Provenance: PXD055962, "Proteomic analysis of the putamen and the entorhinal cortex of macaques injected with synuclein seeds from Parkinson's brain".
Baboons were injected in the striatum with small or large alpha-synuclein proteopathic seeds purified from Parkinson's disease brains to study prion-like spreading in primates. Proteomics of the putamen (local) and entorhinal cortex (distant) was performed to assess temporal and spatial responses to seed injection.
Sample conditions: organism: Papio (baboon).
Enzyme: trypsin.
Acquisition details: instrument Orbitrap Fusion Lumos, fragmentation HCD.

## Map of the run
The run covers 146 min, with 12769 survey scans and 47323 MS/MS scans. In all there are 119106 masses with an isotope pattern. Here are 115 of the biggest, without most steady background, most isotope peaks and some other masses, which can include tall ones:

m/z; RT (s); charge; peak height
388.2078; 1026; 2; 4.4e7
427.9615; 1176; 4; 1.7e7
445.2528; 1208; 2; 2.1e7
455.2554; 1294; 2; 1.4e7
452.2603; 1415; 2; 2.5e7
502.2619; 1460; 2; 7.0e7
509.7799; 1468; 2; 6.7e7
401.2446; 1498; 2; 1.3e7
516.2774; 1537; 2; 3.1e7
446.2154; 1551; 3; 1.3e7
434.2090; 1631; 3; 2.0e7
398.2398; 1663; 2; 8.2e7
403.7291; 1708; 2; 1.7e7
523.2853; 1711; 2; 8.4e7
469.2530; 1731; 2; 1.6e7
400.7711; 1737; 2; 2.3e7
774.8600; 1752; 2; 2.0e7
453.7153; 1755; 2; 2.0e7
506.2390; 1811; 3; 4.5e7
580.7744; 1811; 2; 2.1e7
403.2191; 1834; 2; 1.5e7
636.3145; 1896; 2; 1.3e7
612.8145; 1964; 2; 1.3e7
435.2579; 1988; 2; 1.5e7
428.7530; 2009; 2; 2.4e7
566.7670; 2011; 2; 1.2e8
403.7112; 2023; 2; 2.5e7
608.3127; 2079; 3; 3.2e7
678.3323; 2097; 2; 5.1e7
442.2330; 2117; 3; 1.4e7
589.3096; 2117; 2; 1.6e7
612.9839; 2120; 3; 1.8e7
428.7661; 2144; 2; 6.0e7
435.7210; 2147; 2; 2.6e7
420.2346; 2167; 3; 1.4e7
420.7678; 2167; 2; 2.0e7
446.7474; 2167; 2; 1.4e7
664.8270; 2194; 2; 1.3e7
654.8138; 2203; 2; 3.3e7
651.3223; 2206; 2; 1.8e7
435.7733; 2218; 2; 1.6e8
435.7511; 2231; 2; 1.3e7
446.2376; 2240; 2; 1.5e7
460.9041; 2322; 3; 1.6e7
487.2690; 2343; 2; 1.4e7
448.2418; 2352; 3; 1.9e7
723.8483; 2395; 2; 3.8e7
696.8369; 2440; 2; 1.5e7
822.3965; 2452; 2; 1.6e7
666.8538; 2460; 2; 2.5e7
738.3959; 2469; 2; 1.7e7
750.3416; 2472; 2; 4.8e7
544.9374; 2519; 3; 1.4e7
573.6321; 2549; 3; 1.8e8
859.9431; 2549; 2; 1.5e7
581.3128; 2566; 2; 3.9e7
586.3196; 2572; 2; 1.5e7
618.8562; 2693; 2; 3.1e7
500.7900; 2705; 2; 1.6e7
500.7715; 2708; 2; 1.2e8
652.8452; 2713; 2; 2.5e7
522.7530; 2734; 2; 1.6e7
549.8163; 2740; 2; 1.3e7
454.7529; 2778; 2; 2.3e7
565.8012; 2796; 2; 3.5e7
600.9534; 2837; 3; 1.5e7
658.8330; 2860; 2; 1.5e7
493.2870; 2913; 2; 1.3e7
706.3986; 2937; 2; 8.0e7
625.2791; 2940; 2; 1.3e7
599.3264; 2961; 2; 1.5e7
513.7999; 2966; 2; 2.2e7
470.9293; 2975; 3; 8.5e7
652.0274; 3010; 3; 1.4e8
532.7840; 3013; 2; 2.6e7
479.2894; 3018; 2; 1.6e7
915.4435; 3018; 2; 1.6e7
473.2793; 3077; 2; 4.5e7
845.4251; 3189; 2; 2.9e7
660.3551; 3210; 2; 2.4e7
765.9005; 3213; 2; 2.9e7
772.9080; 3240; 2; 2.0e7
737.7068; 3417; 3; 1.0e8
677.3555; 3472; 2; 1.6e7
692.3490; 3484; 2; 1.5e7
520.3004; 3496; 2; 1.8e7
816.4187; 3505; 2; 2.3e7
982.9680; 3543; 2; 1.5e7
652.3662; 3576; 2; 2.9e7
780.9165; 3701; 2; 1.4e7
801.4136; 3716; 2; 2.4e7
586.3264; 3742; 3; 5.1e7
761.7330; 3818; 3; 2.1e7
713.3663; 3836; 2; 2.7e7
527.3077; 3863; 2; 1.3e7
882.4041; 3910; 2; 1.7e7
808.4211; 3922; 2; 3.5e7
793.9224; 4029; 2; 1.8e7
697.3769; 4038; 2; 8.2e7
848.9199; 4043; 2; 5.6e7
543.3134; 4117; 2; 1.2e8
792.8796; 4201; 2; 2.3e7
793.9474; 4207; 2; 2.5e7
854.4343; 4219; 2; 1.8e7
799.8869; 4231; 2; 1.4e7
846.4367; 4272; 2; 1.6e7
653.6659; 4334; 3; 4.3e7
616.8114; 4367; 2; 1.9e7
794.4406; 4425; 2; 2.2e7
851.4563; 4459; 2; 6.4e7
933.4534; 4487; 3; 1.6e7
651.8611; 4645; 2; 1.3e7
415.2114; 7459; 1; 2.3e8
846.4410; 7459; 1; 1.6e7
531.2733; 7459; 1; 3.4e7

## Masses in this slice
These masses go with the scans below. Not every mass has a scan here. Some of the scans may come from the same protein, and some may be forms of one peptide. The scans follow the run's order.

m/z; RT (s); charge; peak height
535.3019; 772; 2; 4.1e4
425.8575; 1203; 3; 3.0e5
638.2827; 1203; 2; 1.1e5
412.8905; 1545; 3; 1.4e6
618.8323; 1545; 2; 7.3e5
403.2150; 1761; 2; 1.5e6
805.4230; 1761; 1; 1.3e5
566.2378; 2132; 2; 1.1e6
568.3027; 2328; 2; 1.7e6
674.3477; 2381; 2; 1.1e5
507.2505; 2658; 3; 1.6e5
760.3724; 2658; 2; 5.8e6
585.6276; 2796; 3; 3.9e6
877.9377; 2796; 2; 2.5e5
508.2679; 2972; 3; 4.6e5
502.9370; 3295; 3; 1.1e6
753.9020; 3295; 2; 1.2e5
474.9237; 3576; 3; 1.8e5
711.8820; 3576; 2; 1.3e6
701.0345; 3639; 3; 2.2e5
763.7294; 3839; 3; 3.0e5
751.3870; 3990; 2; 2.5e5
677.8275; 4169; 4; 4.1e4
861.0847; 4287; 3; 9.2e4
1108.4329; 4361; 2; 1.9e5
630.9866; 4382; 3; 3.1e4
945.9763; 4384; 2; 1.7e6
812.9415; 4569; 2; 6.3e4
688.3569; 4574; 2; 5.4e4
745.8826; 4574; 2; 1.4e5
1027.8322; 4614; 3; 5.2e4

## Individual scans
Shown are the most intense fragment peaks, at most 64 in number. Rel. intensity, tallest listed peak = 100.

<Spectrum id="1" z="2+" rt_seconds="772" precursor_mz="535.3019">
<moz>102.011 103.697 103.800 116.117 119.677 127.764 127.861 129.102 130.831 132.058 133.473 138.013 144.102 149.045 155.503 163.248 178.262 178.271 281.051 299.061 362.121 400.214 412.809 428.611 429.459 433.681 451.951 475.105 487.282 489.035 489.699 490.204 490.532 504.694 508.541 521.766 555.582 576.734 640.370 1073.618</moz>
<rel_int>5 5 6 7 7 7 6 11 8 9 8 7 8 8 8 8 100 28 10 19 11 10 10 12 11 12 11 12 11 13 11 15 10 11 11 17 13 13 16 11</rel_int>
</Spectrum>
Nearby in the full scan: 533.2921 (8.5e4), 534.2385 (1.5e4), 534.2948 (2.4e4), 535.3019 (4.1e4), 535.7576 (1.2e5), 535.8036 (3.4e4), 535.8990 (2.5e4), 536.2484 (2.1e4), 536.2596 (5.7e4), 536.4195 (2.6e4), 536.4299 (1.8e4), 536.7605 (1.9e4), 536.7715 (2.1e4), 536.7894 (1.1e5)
Peptide call: LC(cam)RPLPWK
Reliability: 0.60
Other candidates: other (prob. 0.40)
Identified fragments: 129.10 y1-H2O, 640.37 b5

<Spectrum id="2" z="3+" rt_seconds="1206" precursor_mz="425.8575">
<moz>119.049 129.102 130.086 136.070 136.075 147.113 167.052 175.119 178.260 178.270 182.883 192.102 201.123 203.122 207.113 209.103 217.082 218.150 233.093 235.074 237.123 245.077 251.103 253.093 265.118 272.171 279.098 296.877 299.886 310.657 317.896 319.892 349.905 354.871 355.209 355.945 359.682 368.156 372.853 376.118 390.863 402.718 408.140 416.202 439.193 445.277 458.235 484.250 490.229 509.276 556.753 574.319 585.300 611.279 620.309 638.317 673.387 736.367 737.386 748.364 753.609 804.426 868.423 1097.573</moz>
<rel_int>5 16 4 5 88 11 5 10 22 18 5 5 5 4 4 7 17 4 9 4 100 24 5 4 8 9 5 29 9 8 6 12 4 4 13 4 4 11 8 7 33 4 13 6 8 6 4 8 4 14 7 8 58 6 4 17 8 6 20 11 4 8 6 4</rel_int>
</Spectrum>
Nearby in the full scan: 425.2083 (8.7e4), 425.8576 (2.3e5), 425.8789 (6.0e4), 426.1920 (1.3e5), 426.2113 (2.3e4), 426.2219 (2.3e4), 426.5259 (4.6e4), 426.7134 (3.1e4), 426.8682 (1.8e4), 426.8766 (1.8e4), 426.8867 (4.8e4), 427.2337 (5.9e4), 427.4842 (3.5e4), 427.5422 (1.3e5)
Peptide call: YDEMVESM(ox)KK
Reliability: 0.99
Identified fragments: 129.10 y1-H2O, 130.09 y1-NH3, 136.08 immonium Y, 147.11 y1, 251.10 a2, 279.10 b2, 310.66 y5-H2O++, 376.12 internal DEM, 408.14 b3, 445.28 y4-CH4SO, 490.23 y8-H2O++, 509.28 y4, 556.75 y9++, 574.32 y5-CH4SO, 620.31 y5-H2O, 638.32 y5, 673.39 y6-CH4SO, 737.39 y6, 804.43 y7-CH4SO, 868.42 y7

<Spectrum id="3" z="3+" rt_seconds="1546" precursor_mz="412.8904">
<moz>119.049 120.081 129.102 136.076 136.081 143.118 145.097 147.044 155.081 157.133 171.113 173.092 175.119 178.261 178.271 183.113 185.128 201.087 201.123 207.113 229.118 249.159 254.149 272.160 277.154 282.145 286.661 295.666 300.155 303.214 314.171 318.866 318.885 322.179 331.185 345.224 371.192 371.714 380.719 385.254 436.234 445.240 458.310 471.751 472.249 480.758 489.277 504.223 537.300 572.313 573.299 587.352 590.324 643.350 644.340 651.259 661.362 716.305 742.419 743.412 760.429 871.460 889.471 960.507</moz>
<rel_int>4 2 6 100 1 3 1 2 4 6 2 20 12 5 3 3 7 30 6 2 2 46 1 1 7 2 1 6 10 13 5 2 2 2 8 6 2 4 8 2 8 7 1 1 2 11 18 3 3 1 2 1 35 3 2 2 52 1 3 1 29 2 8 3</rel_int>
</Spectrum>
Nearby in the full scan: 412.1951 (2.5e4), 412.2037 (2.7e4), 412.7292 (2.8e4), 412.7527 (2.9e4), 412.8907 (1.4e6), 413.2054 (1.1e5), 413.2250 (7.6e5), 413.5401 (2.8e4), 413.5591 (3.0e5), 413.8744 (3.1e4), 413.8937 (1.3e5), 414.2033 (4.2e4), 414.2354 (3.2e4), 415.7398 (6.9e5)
Peptide call: YLAEVATGEKR
Reliability: 0.99
Identified fragments: 136.08 immonium Y, 143.12 internal VA-CO, 145.10 internal AT-CO, 155.08 internal AT-H2O, 157.13 internal LA-CO, 171.11 internal VA, 173.09 internal AT, 175.12 y1, 185.13 internal LA, 201.09 internal AE, 201.12 internal EV-CO, 229.12 internal EV, 249.16 a2, 254.15 internal VAT-H2O, 272.16 internal VAT, 277.15 b2, 282.15 internal AEV-H2O, 286.66 y5-H2O++, 295.67 y5++, 300.16 internal AEV, 303.21 y2, 314.17 internal LAE, 322.18 y6-H2O++, 331.19 y6++, 371.19 internal AEVA, 371.71 y7-H2O++, 380.72 y7++, 436.23 y8-H2O++, 445.24 y8++, 471.75 y9-H2O++, 472.25 y4-NH3, 480.76 y9++, 489.28 y4, 537.30 y10++, 572.31 y5-H2O, 573.30 y5-NH3, 590.32 y5, 643.35 y6-H2O, 644.34 y6-NH3, 661.36 y6, 742.42 y7-H2O, 760.43 y7, 871.46 y8-H2O, 889.47 y8, 960.51 y9

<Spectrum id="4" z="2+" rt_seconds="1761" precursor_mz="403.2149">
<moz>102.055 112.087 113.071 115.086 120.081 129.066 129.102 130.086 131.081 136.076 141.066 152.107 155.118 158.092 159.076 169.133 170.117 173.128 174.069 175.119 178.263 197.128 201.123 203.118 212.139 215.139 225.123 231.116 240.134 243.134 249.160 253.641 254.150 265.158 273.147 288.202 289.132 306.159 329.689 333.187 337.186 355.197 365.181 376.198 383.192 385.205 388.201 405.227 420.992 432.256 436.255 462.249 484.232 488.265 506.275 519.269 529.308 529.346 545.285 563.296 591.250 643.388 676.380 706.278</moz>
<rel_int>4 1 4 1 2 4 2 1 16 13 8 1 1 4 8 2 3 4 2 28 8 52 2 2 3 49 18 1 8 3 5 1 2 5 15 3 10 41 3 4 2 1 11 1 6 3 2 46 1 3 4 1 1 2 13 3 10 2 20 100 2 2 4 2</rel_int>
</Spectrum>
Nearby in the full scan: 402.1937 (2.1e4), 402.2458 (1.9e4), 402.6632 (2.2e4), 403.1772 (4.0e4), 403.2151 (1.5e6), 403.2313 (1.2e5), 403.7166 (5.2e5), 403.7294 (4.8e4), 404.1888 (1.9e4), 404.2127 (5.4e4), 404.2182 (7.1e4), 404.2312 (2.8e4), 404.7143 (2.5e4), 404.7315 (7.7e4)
Peptide call: ELGTVMR
Reliability: 0.95
Identified fragments: 102.06 a1, 112.09 immonium R-NH3, 131.08 internal GT-CO, 141.07 internal GT-H2O, 158.09 y1-NH3, 159.08 internal GT, 173.13 internal TV-CO, 175.12 y1, 201.12 internal TV, 215.14 a2, 225.12 b2-H2O, 231.12 internal VM, 243.13 b2, 253.64 y4++, 273.15 y5-H2O++, 289.13 y2-NH3, 306.16 y2, 329.69 y6-H2O++, 383.19 b4-H2O, 388.20 y3-NH3, 405.23 y3, 488.27 y4-H2O, 506.28 y4, 545.29 y5-H2O, 563.30 y5, 676.38 y6

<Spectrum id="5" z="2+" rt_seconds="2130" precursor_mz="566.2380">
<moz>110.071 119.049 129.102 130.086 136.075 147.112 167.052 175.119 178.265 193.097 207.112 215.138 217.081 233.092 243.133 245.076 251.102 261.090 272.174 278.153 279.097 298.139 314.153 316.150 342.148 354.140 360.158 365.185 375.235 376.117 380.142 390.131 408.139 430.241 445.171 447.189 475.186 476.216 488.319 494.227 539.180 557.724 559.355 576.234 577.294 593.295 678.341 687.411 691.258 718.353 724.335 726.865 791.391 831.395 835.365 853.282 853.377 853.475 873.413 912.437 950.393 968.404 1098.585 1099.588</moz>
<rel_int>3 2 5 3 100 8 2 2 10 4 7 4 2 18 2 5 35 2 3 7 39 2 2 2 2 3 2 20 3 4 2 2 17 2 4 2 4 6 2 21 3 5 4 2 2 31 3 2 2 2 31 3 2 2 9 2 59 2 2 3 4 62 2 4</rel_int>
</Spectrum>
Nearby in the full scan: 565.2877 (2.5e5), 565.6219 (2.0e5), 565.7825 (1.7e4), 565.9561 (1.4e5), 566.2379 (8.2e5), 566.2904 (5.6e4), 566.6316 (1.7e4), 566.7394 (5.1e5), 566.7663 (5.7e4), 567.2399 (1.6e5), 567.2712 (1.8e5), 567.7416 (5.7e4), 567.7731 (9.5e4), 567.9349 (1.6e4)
Relative to scan 2, the neutral mass is about 144.09 Da lighter. Shared peaks include that scan's b2, b3 and y1. Moved by the same mass: that scan's y4 to 365.19 (y3 here), y5 to 494.23 (y4 here), y6 to 593.30 (y5 here), y7 to 724.34 (y6 here).
Peptide call: YDEMVESMK
Reliability: 0.99
Identified fragments: 129.10 y1-H2O, 130.09 y1-NH3, 136.08 immonium Y, 147.11 y1, 217.08 internal ES, 245.08 internal DE, 251.10 a2, 261.09 b2-H2O, 278.15 y2, 279.10 b2, 298.14 internal VES-H2O, 316.15 internal VES, 342.15 internal EMV-H2O, 360.16 internal EMV, 365.19 y3, 376.12 internal DEM, 380.14 a3, 390.13 b3-H2O, 408.14 b3, 447.19 internal MVES, 475.19 internal DEMV, 476.22 y4-H2O, 494.23 y4, 539.18 b4, 557.72 precursor-NH3++, 593.30 y5, 724.34 y6, 835.37 y7-H2O, 853.38 y7, 950.39 y8-H2O, 968.40 y8
Probable co-eluting peptide: LESEHPDQAQAILSR (3+), giving 175.12 y1, 243.13 b2, 375.24 y3, 488.32 y4, 559.36 y5, 687.41 y6, 1098.59 y10

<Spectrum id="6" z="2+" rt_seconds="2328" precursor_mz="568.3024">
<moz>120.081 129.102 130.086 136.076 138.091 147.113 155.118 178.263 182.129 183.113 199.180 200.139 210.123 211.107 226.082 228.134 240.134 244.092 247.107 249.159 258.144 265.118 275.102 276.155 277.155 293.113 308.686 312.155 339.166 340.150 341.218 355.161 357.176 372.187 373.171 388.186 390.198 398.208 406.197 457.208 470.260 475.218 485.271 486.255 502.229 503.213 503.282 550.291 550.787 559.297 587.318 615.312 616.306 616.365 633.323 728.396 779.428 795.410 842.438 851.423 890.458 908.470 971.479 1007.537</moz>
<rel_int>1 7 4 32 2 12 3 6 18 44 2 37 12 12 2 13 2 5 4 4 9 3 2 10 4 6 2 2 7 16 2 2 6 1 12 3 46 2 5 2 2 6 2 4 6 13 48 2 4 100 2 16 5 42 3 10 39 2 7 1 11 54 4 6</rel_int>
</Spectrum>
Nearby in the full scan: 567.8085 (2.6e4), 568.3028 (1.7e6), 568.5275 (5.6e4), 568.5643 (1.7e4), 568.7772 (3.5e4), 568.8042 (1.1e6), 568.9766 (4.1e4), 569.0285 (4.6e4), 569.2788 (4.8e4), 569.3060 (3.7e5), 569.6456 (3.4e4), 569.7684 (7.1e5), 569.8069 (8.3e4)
Peptide call: QVEYLINEK
Reliability: 0.99
Identified fragments: 129.10 y1-H2O, 130.09 y1-NH3, 136.08 immonium Y, 147.11 y1, 200.14 a2, 210.12 b2-H2O, 211.11 b2-NH3, 226.08 internal NE-H2O, 228.13 b2, 244.09 internal NE, 249.16 internal YL-CO, 258.14 y2-H2O, 265.12 internal EY-CO, 275.10 internal EY-H2O, 276.16 y2, 277.16 internal YL, 293.11 internal EY, 308.69 y5++, 339.17 b3-H2O, 340.15 b3-NH3, 341.22 internal LIN, 357.18 b3, 372.19 y3-H2O, 373.17 y3-NH3, 388.19 internal EYL-H2O, 390.20 y3, 406.20 internal EYL, 470.26 internal LINE, 485.27 y4-H2O, 486.26 y4-NH3, 502.23 b4-H2O, 503.21 b4-NH3, 503.28 y4, 559.30 precursor-H2O++, 615.31 b5-H2O, 616.37 y5, 633.32 b5, 728.40 b6-H2O, 779.43 y6, 842.44 b7-H2O, 890.46 y7-H2O, 908.47 y7, 971.48 b8-H2O, 1007.54 y8

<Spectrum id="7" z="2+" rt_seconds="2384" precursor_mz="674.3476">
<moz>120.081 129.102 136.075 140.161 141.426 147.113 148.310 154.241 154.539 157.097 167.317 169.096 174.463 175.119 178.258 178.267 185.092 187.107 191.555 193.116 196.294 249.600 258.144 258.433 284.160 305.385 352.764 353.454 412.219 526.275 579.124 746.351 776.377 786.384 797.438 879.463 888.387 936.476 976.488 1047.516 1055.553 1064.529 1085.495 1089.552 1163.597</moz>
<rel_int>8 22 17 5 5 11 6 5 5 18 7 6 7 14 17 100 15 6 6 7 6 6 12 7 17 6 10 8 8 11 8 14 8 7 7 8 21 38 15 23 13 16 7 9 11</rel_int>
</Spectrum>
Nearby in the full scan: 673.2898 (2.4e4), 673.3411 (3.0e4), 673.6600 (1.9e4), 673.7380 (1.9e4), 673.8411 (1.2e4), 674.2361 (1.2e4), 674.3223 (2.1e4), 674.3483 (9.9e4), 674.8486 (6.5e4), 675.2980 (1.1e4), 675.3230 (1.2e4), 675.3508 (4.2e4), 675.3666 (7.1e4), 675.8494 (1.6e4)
Peptide call: SPVQGTINFEQK
Reliability: 0.90
Identified fragments: 120.08 immonium F, 129.10 y1-H2O, 147.11 y1, 157.10 a2, 185.09 b2, 258.14 y2-NH3, 284.16 b3, 412.22 b4, 879.46 y7, 936.48 y8, 1047.52 y9-NH3, 1064.53 y9, 1163.60 y10

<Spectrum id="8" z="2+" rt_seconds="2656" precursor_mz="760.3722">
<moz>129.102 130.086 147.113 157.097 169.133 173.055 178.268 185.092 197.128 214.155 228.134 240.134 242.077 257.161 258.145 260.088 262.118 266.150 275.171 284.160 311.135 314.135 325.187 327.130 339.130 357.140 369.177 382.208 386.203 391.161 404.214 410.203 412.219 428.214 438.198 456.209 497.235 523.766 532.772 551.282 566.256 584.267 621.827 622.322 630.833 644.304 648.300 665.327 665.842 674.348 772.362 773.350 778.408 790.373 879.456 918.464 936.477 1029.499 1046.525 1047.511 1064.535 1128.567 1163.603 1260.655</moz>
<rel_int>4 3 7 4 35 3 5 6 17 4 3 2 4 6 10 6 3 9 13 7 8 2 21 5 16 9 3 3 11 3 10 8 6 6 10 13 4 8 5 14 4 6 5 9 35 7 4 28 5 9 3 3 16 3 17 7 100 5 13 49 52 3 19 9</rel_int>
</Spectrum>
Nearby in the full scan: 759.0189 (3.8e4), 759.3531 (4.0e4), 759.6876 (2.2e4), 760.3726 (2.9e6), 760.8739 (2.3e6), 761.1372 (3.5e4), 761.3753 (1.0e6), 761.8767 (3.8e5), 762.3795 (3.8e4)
Relative to scan 7, this peptide measures about 172.05 Da heavier. Recurring here: that scan's y1, y7, y8, y9 and y10. Shifted by that mass: scan 7's b2 to 357.14 (b4 here), b3 to 456.21 (b5 here), b4 to 584.27 (b6 here).
Peptide call: GDSPVQGTINFEQK
Reliability: 0.99
Identified fragments: 129.10 y1-H2O, 130.09 y1-NH3, 147.11 y1, 157.10 internal SP-CO, 169.13 internal PV-CO, 173.06 b2, 185.09 internal SP, 197.13 internal PV, 228.13 internal VQ, 242.08 b3-H2O, 257.16 y2-H2O, 258.15 y2-NH3, 260.09 b3, 262.12 internal NF, 266.15 internal SPV-H2O, 275.17 y2, 284.16 internal SPV, 325.19 internal PVQ, 339.13 b4-H2O, 357.14 b4, 382.21 internal PVQG, 386.20 y3-H2O, 391.16 internal NFE, 404.21 y3, 412.22 internal SPVQ, 428.21 a5, 438.20 b5-H2O, 456.21 b5, 523.77 y9-H2O++, 532.77 y9++, 551.28 y4, 566.26 b6-H2O, 584.27 b6, 621.83 y11-H2O++, 622.32 y11-NH3++, 630.83 y11++, 648.30 y5-NH3, 665.33 y5, 665.84 y12-NH3++, 674.35 y12++, 778.41 y6, 879.46 y7, 918.46 y8-H2O, 936.48 y8, 1046.53 y9-H2O, 1047.51 y9-NH3, 1064.54 y9, 1163.60 y10, 1260.66 y11

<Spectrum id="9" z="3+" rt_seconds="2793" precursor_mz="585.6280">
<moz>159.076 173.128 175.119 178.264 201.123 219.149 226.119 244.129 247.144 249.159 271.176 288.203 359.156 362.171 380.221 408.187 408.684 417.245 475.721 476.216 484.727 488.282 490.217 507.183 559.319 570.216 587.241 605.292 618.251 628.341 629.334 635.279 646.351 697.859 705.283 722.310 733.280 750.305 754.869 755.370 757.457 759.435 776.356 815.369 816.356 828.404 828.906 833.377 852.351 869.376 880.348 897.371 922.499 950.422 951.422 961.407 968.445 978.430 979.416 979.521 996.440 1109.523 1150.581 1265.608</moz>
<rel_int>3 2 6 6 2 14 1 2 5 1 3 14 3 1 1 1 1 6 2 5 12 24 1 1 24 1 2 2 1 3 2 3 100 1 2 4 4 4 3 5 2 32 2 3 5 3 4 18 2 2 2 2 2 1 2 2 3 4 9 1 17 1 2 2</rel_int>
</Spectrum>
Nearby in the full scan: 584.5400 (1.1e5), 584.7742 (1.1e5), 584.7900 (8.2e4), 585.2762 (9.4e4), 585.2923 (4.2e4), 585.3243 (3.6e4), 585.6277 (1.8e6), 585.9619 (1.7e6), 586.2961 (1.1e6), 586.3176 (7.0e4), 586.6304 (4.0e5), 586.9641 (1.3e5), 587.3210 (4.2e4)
Peptide call: VFDKDGNGYISAAELR
Reliability: 0.99
Identified fragments: 159.08 internal SA, 173.13 internal IS-CO, 175.12 y1, 201.12 internal IS, 219.15 a2, 244.13 internal DK, 247.14 b2, 271.18 y2-NH3, 288.20 y2, 359.16 internal DKD, 362.17 b3, 380.22 y7++, 408.19 b8-H2O++, 408.68 b8-NH3++, 417.25 y3, 488.28 y4, 559.32 y5, 605.29 b5, 628.34 y6-H2O, 646.35 y6, 754.87 y14++, 759.44 y7, 776.36 b7, 815.37 b8-H2O, 816.36 b8-NH3, 828.40 y15++, 828.91 y15++ iso1, 833.38 b8, 922.50 y8, 968.45 a9, 978.43 b9-H2O, 979.42 b9-NH3, 979.52 y9, 996.44 b9, 1109.52 b10, 1150.58 y11, 1265.61 y12

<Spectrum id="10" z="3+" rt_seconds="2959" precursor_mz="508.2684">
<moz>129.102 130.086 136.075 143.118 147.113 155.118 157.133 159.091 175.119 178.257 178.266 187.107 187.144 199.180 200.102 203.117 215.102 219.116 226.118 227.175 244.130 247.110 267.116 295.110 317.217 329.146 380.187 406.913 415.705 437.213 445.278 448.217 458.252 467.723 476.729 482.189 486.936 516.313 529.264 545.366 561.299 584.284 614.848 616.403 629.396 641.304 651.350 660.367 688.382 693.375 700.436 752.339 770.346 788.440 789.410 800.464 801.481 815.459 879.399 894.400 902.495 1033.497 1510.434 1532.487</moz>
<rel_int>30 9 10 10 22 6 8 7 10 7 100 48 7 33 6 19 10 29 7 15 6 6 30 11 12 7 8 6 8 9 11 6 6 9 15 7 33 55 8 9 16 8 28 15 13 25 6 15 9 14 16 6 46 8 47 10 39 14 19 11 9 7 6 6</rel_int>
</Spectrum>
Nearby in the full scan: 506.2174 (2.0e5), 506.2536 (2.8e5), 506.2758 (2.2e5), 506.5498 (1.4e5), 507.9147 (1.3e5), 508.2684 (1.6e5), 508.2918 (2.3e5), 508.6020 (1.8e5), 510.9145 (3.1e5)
Peptide call: M(ox)FGIDKDAIAQAVK
Reliability: 0.99
Identified fragments: 129.10 y1-H2O, 130.09 y1-NH3, 147.11 y1, 267.12 a2, 295.11 b2, 317.22 y3, 445.28 y4, 486.94 precursor-CH4SO+++, 516.31 y5, 614.85 y12++, 629.40 y6, 688.38 y13++, 700.44 y7, 815.46 y8, 894.40 b8

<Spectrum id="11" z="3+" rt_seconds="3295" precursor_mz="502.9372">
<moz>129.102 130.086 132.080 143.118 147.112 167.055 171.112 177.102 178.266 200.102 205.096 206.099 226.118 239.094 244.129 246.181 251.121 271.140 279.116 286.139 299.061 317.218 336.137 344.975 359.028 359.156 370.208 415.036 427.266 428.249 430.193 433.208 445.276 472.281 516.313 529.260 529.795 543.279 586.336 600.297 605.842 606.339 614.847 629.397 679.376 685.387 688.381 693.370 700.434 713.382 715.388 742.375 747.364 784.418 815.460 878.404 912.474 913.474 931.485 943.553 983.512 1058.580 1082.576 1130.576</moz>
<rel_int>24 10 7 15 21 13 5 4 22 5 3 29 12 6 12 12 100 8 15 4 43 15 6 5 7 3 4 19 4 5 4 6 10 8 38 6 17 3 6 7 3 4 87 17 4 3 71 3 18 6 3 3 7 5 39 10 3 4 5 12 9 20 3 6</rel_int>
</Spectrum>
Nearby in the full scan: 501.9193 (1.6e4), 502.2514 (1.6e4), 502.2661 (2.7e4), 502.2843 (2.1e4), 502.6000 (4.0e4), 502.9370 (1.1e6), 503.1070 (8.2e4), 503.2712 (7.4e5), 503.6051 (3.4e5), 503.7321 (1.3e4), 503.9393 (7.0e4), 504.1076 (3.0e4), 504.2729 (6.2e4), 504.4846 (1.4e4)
Compared with scan 10, the neutral mass is about 15.99 Da lighter. Recurring here: scan 10's y3, y4, y5, y6, y7, y8, y12++ and y13++. Shifted by that mass: scan 10's b2 to 279.12, b8 to 878.40.
Peptide call: MFGIDKDAIAQAVK
Reliability: 0.99
Identified fragments: 129.10 y1-H2O, 130.09 y1-NH3, 143.12 internal GI-CO, 147.11 y1, 171.11 internal GI, 177.10 internal FG-CO, 200.10 internal AQ, 205.10 internal FG, 244.13 internal DK, 246.18 y2, 251.12 a2, 271.14 internal AQA, 279.12 b2, 286.14 internal GID, 317.22 y3, 336.14 b3, 359.16 internal DKD, 370.21 internal AQAV, 427.27 y4-H2O, 428.25 y4-NH3, 430.19 internal DKDA, 433.21 internal FGID, 445.28 y4, 472.28 y9++, 516.31 y5, 529.80 y10++, 586.34 y11++, 605.84 y12-H2O++, 606.34 y12-NH3++, 614.85 y12++, 629.40 y6, 679.38 y13-H2O++, 688.38 y13++, 700.43 y7, 815.46 y8, 878.40 b8, 943.55 y9, 1058.58 y10

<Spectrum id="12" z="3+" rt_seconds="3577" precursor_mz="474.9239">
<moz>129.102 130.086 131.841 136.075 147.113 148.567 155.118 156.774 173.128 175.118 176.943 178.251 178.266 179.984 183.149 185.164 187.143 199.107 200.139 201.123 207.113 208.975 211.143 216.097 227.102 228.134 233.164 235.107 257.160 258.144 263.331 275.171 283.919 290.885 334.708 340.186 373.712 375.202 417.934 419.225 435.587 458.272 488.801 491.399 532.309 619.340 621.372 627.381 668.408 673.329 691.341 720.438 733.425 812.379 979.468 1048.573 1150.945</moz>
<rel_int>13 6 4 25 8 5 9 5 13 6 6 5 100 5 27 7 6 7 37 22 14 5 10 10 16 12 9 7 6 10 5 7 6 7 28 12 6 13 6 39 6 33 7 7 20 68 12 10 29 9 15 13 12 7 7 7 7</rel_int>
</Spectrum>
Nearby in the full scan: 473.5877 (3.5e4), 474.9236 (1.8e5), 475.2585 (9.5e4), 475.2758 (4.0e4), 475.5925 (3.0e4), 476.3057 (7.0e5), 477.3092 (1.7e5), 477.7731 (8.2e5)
Peptide call: NLFSQTLSLGSQK
Reliability: 0.99
Identified fragments: 129.10 y1-H2O, 130.09 y1-NH3, 147.11 y1, 200.14 a2, 228.13 b2, 257.16 y2-H2O, 258.14 y2-NH3, 275.17 y2, 375.20 b3, 419.23 y4, 532.31 y5, 619.34 y6, 673.33 b6-H2O, 691.34 b6

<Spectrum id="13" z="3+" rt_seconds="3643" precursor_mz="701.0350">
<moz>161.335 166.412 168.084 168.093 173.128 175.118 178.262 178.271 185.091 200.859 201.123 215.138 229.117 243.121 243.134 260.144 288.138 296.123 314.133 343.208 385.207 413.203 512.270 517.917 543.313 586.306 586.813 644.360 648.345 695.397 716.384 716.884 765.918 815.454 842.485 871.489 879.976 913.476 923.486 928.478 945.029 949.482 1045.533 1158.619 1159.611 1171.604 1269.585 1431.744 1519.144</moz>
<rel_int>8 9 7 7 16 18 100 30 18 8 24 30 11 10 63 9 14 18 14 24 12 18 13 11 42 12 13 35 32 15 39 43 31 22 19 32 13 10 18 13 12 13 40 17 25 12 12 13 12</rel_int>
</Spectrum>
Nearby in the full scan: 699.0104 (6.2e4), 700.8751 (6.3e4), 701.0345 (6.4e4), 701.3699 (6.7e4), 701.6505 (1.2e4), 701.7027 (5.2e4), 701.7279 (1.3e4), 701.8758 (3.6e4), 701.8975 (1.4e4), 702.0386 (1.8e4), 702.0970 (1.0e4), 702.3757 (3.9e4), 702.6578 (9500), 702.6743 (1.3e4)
Peptide call: ASPSEVVFLDDVGSNLKPAR
Reliability: 0.99
Identified fragments: 175.12 y1, 296.12 internal PSE-H2O, 314.13 internal PSE, 343.21 y3, 413.20 internal PSEV, 512.27 internal PSEVV, 586.31 y11++, 586.81 y11++ iso1, 648.35 y18+++, 716.38 y13++, 716.88 y13++ iso1, 765.92 y14++, 815.45 y15++, 842.49 y8, 879.98 y16++, 923.49 y17++, 928.48 b18++, 1045.53 b10, 1171.60 y11, 1431.74 y13

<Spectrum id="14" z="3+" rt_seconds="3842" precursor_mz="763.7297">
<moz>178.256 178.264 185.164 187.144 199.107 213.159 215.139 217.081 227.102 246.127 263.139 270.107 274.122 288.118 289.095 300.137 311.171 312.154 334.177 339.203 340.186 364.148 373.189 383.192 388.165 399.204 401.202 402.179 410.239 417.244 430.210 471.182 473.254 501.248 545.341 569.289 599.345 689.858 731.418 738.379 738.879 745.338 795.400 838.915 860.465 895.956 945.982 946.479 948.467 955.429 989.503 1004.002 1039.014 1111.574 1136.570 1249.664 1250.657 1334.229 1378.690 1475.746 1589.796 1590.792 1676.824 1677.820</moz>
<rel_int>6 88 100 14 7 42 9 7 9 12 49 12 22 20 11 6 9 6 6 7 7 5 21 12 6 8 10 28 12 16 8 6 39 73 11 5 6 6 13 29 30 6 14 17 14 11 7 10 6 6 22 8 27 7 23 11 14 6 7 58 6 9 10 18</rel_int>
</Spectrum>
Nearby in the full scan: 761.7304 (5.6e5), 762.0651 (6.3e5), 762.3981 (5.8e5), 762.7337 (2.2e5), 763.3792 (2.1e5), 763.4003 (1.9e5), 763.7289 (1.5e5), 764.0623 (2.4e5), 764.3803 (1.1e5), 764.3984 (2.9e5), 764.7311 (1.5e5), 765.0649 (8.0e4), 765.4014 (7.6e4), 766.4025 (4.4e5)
Peptide call: IVADTLSNPELFEEWKGNVK
Reliability: 0.99
Identified fragments: 185.16 a2, 213.16 b2, 270.11 internal ADT-H2O, 288.12 internal ADT, 340.19 internal PEL, 401.20 internal ADTL, 417.24 y4, 501.25 internal EWKG, 545.34 y5, 689.86 y11++, 731.42 y6, 738.38 y12++, 738.88 y12++ iso1, 745.34 internal PELFEE, 795.40 y13++, 838.92 y14++, 860.47 y7, 945.98 y16++, 946.48 y16++ iso1, 989.50 y8, 1039.01 y18++, 1136.57 y9, 1249.66 y10, 1250.66 y10 iso1, 1378.69 y11, 1475.75 y12, 1589.80 y13, 1590.79 y13 iso1, 1676.82 y14, 1677.82 y14 iso1

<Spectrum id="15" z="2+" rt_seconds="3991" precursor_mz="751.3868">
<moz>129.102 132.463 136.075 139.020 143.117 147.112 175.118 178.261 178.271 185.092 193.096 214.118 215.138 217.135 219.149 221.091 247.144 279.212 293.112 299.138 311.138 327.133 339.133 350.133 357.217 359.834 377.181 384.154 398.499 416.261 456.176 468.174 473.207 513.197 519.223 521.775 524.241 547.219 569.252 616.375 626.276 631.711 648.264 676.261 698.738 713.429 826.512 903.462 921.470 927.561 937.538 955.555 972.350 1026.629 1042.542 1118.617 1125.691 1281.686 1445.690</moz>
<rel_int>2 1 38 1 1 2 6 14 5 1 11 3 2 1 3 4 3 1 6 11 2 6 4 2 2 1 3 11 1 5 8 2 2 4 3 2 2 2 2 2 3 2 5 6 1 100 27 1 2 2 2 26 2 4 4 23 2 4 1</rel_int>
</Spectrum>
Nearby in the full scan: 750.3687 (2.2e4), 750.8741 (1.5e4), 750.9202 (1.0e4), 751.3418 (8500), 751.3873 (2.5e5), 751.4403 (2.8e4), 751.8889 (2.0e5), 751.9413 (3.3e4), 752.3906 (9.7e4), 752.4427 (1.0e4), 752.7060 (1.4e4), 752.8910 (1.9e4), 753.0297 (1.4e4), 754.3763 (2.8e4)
Peptide call: GYYYEIPSIGAIR
Reliability: 0.99
Identified fragments: 136.08 immonium Y, 175.12 y1, 185.09 internal PS, 193.10 a2, 221.09 b2, 293.11 internal YE, 299.14 internal YY-CO, 327.13 internal YY, 357.22 y7++, 384.15 b3, 416.26 y4, 456.18 internal YYE, 519.22 a4, 547.22 b4, 616.38 y6, 648.26 a5, 676.26 b5, 713.43 y7, 826.51 y8, 937.54 y9-H2O, 955.56 y9, 1118.62 y10, 1281.69 y11
Probable co-eluting peptide: VNYVVQEAIVVIR (2+), giving 214.12 b2, 377.18 b3, 927.56 y8, 1026.63 y9, 1125.69 y10

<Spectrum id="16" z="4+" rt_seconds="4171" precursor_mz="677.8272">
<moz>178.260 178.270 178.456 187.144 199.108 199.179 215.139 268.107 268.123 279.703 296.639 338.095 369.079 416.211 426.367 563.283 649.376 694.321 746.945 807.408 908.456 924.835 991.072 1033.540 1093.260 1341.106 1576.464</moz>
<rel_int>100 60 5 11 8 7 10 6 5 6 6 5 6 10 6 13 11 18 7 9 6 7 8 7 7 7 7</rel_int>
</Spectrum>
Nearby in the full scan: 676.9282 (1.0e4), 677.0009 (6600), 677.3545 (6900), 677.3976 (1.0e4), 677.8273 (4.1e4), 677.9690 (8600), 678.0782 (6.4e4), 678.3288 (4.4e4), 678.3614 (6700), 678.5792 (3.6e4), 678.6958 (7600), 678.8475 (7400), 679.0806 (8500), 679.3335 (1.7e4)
Peptide call: TPELDLDQFHDKTPYTIMFGPDK
Reliability: 0.90
Identified fragments: 199.11 b2, 416.21 y4, 563.28 y5, 694.32 y6, 807.41 y7, 908.46 y8

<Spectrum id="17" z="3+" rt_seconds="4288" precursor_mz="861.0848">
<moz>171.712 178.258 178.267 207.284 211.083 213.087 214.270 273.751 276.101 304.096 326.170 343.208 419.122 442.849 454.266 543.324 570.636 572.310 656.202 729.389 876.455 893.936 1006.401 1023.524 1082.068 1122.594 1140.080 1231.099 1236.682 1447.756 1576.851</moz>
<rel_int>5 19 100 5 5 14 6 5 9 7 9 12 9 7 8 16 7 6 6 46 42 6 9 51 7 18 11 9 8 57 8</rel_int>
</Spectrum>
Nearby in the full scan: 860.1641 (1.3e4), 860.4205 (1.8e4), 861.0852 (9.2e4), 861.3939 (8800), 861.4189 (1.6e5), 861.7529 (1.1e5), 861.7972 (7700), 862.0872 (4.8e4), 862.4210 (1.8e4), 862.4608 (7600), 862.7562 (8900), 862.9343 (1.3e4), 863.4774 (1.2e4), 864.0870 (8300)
Peptide call: C(cam)E(me)DC(cam)QSLVKPDIVFFGESLPAR
Reliability: 0.35
Other candidates: other (prob. 0.65)
Identified fragments: 213.09 internal PD, 276.10 a2, 304.10 b2, 326.17 internal PDI, 343.21 y3, 419.12 b3, 454.27 internal KPDI, 543.32 y5, 572.31 internal PDIVF, 729.39 y7, 876.46 y8, 1006.40 b8, 1023.52 y9, 1082.07 y19++, 1122.59 y10, 1447.76 y13

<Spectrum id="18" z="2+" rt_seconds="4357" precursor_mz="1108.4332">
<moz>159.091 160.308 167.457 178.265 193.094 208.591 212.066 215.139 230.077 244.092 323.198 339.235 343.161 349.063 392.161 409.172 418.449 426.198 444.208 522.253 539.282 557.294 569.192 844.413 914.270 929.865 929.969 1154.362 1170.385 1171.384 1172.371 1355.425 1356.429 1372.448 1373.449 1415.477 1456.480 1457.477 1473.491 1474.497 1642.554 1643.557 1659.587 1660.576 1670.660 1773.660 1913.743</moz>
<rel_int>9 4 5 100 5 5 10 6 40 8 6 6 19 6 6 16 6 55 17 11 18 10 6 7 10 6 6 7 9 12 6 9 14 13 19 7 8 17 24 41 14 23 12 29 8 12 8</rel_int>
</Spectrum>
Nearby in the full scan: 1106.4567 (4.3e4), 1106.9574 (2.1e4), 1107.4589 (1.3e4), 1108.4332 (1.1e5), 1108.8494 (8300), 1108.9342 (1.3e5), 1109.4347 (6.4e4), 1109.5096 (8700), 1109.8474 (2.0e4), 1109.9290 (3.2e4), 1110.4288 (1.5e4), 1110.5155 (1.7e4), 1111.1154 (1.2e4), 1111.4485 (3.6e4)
Peptide call: DNLTLWTSDQQDDDGGEGNN, carrying a sodium ion in place of a proton (+21.982 Da) at an undetermined site
Reliability: 0.40
Other candidates: other (prob. 0.60)
Identified fragments: 159.09 immonium W, 212.07 b2-H2O, 215.14 internal LT, 230.08 b2, 244.09 internal DQ, 343.16 b3, 426.20 b4-H2O, 444.21 b4, 539.28 b5-H2O, 557.29 b5, 569.19 y6, 844.41 b7, 914.27 y9, 1170.39 y11, 1171.38 y11 iso1, 1355.43 y13-NH3, 1356.43 y13-NH3 iso1, 1372.45 y13, 1373.45 y13 iso1, 1456.48 y14-NH3, 1473.49 y14, 1474.50 y14 iso1, 1642.55 y15-NH3, 1643.56 y15-NH3 iso1, 1659.59 y15

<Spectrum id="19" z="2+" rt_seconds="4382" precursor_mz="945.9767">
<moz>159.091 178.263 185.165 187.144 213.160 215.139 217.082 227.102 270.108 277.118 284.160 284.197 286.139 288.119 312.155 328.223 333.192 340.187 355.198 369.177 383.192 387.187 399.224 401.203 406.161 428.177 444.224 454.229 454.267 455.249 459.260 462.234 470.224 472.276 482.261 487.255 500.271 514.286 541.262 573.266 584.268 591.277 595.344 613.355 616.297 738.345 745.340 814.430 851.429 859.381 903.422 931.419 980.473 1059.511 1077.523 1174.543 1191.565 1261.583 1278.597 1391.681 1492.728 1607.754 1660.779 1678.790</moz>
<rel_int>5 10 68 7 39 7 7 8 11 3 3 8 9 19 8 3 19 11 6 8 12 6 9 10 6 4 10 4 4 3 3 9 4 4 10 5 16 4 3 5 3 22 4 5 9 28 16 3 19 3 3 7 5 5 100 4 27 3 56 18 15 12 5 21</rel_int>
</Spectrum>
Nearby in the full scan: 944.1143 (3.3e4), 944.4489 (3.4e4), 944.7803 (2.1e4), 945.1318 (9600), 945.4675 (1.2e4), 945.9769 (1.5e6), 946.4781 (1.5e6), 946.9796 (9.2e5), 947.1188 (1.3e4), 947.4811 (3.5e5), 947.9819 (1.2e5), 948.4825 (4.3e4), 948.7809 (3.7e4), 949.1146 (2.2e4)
Compared with scan 14, this peptide measures about 398.23 Da lighter. Recurring here: that scan's b2. Shifted by that mass: scan 14's y6 to 333.19 (y2 here), y7 to 462.23 (y3 here), y8 to 591.28 (y4 here), y9 to 738.35 (y5 here), y10 to 851.43 (y6 here).
Peptide call: IVADTLSNPELFEEWK
Reliability: 0.99
Identified fragments: 159.09 immonium W, 185.17 a2, 187.14 internal TL-CO, 213.16 b2, 215.14 internal TL, 217.08 internal DT, 227.10 internal PE, 270.11 internal ADT-H2O, 277.12 internal FE, 284.20 b3, 286.14 internal VAD, 288.12 internal ADT, 333.19 y2, 340.19 internal PEL, 387.19 internal VADT, 399.22 b4, 401.20 internal ADTL, 406.16 internal FEE, 428.18 internal SNPE, 444.22 y3-H2O, 454.23 internal NPEL, 462.23 y3, 472.28 a5, 482.26 b5-H2O, 487.26 internal PELF, 500.27 b5, 573.27 y4-H2O, 591.28 y4, 595.34 b6-H2O, 613.36 b6, 616.30 internal PELFE, 738.35 y5, 745.34 internal PELFEE, 814.43 b8, 851.43 y6, 980.47 y7, 1059.51 y8-H2O, 1077.52 y8, 1174.54 y9-NH3, 1191.57 y9, 1261.58 y10-NH3, 1278.60 y10, 1391.68 y11, 1492.73 y12, 1607.75 y13, 1660.78 y14-H2O, 1678.79 y14

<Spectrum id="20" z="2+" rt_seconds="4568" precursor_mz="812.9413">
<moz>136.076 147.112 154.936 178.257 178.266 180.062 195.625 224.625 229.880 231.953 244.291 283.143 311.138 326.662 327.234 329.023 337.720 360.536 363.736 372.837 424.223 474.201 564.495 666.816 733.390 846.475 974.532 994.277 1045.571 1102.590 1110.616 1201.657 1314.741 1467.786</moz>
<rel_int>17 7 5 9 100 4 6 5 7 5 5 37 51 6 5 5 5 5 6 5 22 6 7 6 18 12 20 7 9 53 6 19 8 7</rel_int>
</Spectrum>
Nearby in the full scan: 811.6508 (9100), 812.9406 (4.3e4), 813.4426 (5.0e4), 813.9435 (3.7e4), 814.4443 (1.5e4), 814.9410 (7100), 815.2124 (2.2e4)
Peptide call: YFLVGAGAIGC(cam)E(me)LLK
Reliability: 0.85
Other candidates: other (prob. 0.15)
Identified fragments: 136.08 immonium Y, 147.11 y1, 283.14 a2, 311.14 b2, 424.22 b3, 474.20 internal IGC(cam)E(me), 733.39 y6, 846.48 y7, 974.53 y9, 1045.57 y10, 1102.59 y11, 1201.66 y12, 1314.74 y13

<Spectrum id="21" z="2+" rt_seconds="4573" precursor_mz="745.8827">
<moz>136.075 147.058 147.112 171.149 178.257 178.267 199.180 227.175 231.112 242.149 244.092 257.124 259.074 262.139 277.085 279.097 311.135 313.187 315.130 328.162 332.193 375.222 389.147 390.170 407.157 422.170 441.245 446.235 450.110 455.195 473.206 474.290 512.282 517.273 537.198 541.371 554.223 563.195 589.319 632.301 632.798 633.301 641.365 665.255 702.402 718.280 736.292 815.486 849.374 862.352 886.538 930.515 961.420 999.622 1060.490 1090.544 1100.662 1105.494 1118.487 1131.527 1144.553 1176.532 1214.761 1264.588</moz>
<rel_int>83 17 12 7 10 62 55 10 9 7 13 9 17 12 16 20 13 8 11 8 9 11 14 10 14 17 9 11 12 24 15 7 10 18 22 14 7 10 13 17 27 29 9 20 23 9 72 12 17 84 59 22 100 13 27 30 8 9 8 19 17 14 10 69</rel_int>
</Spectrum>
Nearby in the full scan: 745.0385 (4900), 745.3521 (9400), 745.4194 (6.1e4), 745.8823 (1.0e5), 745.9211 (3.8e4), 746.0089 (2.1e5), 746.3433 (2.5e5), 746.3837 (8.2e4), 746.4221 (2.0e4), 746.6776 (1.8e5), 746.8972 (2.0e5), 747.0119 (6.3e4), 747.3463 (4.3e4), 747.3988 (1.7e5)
Peptide call: LIC(pam)C(cam)DILDVLDK
Reliability: 0.90
Identified fragments: 147.11 y1, 199.18 a2, 227.18 b2, 262.14 y2, 375.22 y3, 389.15 internal C(cam)DI, 450.11 internal C(pam)C(cam)D, 474.29 y4, 563.20 internal IC(pam)C(cam)D, 589.32 y5, 632.80 y10++, 633.30 y10++ iso1, 702.40 y6, 815.49 y7, 930.52 y8, 1090.54 y9, 1264.59 y10

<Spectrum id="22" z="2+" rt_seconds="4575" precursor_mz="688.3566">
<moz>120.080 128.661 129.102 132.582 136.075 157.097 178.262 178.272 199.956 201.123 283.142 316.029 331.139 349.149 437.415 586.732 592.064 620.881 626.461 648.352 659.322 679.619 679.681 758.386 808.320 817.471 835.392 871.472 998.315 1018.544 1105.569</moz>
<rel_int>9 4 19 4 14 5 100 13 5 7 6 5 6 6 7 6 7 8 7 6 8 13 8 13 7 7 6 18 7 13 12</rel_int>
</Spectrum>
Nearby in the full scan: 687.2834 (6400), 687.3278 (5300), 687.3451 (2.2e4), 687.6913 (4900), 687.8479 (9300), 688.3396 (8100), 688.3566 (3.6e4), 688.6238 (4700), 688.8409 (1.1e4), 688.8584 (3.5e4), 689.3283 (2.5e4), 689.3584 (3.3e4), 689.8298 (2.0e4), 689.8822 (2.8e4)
Peptide call: GVNSFLVFMAYK
Reliability: 0.99
Identified fragments: 120.08 immonium F, 129.10 a2, 136.08 immonium Y, 157.10 b2, 331.14 internal NSF-H2O, 349.15 internal NSF, 659.32 y5, 758.39 y6, 871.47 y7, 1018.54 y8, 1105.57 y9

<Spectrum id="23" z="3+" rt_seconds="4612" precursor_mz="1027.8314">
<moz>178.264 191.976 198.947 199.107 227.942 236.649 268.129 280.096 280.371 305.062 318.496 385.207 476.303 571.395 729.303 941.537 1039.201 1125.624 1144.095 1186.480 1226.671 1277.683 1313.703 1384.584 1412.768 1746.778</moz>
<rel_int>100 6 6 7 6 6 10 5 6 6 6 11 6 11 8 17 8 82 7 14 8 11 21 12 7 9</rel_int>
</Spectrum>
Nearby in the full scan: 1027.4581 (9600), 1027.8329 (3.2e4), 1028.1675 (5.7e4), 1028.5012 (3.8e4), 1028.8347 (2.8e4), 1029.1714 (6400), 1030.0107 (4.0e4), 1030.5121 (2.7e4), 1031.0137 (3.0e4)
Peptide call: DPSSNDIN(deam)GGVEPTPSTVSTPSPSADLLGLR
Reliability: 0.90
Identified fragments: 199.11 internal PT, 385.21 internal PSTV, 571.40 y5, 729.30 b7, 941.54 y9, 1125.62 y11, 1186.48 b12, 1226.67 y12, 1313.70 y13, 1384.58 b14, 1412.77 y14

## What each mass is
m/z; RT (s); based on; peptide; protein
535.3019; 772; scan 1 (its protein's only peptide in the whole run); LC(cam)RPLPWK (uncertain); MTNAP1, if the peptide is right (rests on one peptide)
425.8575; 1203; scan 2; YDEMVESM(ox)KK; YWHAE
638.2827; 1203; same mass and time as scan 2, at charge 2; YDEMVESM(ox)KK; YWHAE
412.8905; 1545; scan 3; YLAEVATGEKR; YWHAG
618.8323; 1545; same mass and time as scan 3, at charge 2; YLAEVATGEKR; YWHAG
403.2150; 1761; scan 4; ELGTVMR; Calmodulin 2 (A0A2I3MR57)
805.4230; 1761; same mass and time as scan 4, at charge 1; ELGTVMR; Calmodulin 2 (A0A2I3MR57)
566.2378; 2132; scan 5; YDEMVESMK; YWHAE
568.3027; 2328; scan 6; QVEYLINEK; GOT1
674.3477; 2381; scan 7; SPVQGTINFEQK; SOD1
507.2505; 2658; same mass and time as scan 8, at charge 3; GDSPVQGTINFEQK; SOD1
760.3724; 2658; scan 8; GDSPVQGTINFEQK; SOD1
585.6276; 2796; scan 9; VFDKDGNGYISAAELR; Calmodulin 2 (A0A2I3MR57)
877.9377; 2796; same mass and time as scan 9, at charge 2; VFDKDGNGYISAAELR; Calmodulin 2 (A0A2I3MR57)
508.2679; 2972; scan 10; M(ox)FGIDKDAIAQAVK; TKT
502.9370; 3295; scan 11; MFGIDKDAIAQAVK; TKT
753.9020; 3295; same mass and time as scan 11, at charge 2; MFGIDKDAIAQAVK; TKT
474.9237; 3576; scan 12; NLFSQTLSLGSQK; SIRT2
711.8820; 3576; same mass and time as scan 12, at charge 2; NLFSQTLSLGSQK; SIRT2
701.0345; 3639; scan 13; ASPSEVVFLDDVGSNLKPAR; EPHX2
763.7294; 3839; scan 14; IVADTLSNPELFEEWKGNVK; GOT1
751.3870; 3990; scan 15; GYYYEIPSIGAIR; CACNA2D1
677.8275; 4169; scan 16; TPELDLDQFHDKTPYTIMFGPDK; CANX
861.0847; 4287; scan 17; C(cam)E(me)DC(cam)QSLVKPDIVFFGESLPAR (only a guess); SIRT2, if the peptide is right
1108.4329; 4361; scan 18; DNLTLWTSDQQDDDGGEGNN + a sodium ion in place of a proton (+21.982 Da) (site open) (only a guess); YWHAG, if the peptide is right
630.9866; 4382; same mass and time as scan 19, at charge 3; IVADTLSNPELFEEWK; GOT1
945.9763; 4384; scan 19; IVADTLSNPELFEEWK; GOT1
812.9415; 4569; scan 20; YFLVGAGAIGC(cam)E(me)LLK; UBA1
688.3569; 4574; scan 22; GVNSFLVFMAYK; DPYSL4
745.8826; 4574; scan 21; LIC(pam)C(cam)DILDVLDK; YWHAE
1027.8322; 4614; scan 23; DPSSNDIN(deam)GGVEPTPSTVSTPSPSADLLGLR; AP2A1

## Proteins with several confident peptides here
- Scans 2, 5 and 21: 3 peptides of 14-3-3 protein epsilon (YWHAE, A0A096P296, Papio anubis). These scans cover residues 20-29 and 95-106 of its 255 residues.
- Scans 4 and 9: 2 peptides of Calmodulin 2 (A0A2I3MR57, Papio anubis). These scans cover residues 202-208 and 262-277 of its 319 residues.
- Scans 6, 14 and 19: 3 peptides of Aspartate aminotransferase (GOT1, A0A096P648, Papio anubis). These scans cover residues 306-325 and 370-378 of its 413 residues.
- Scans 7 and 8: 2 peptides of Superoxide dismutase [Cu-Zn] (SOD1, A0A096NQK0, Papio anubis). These scans cover residues 11-24 of its 154 residues.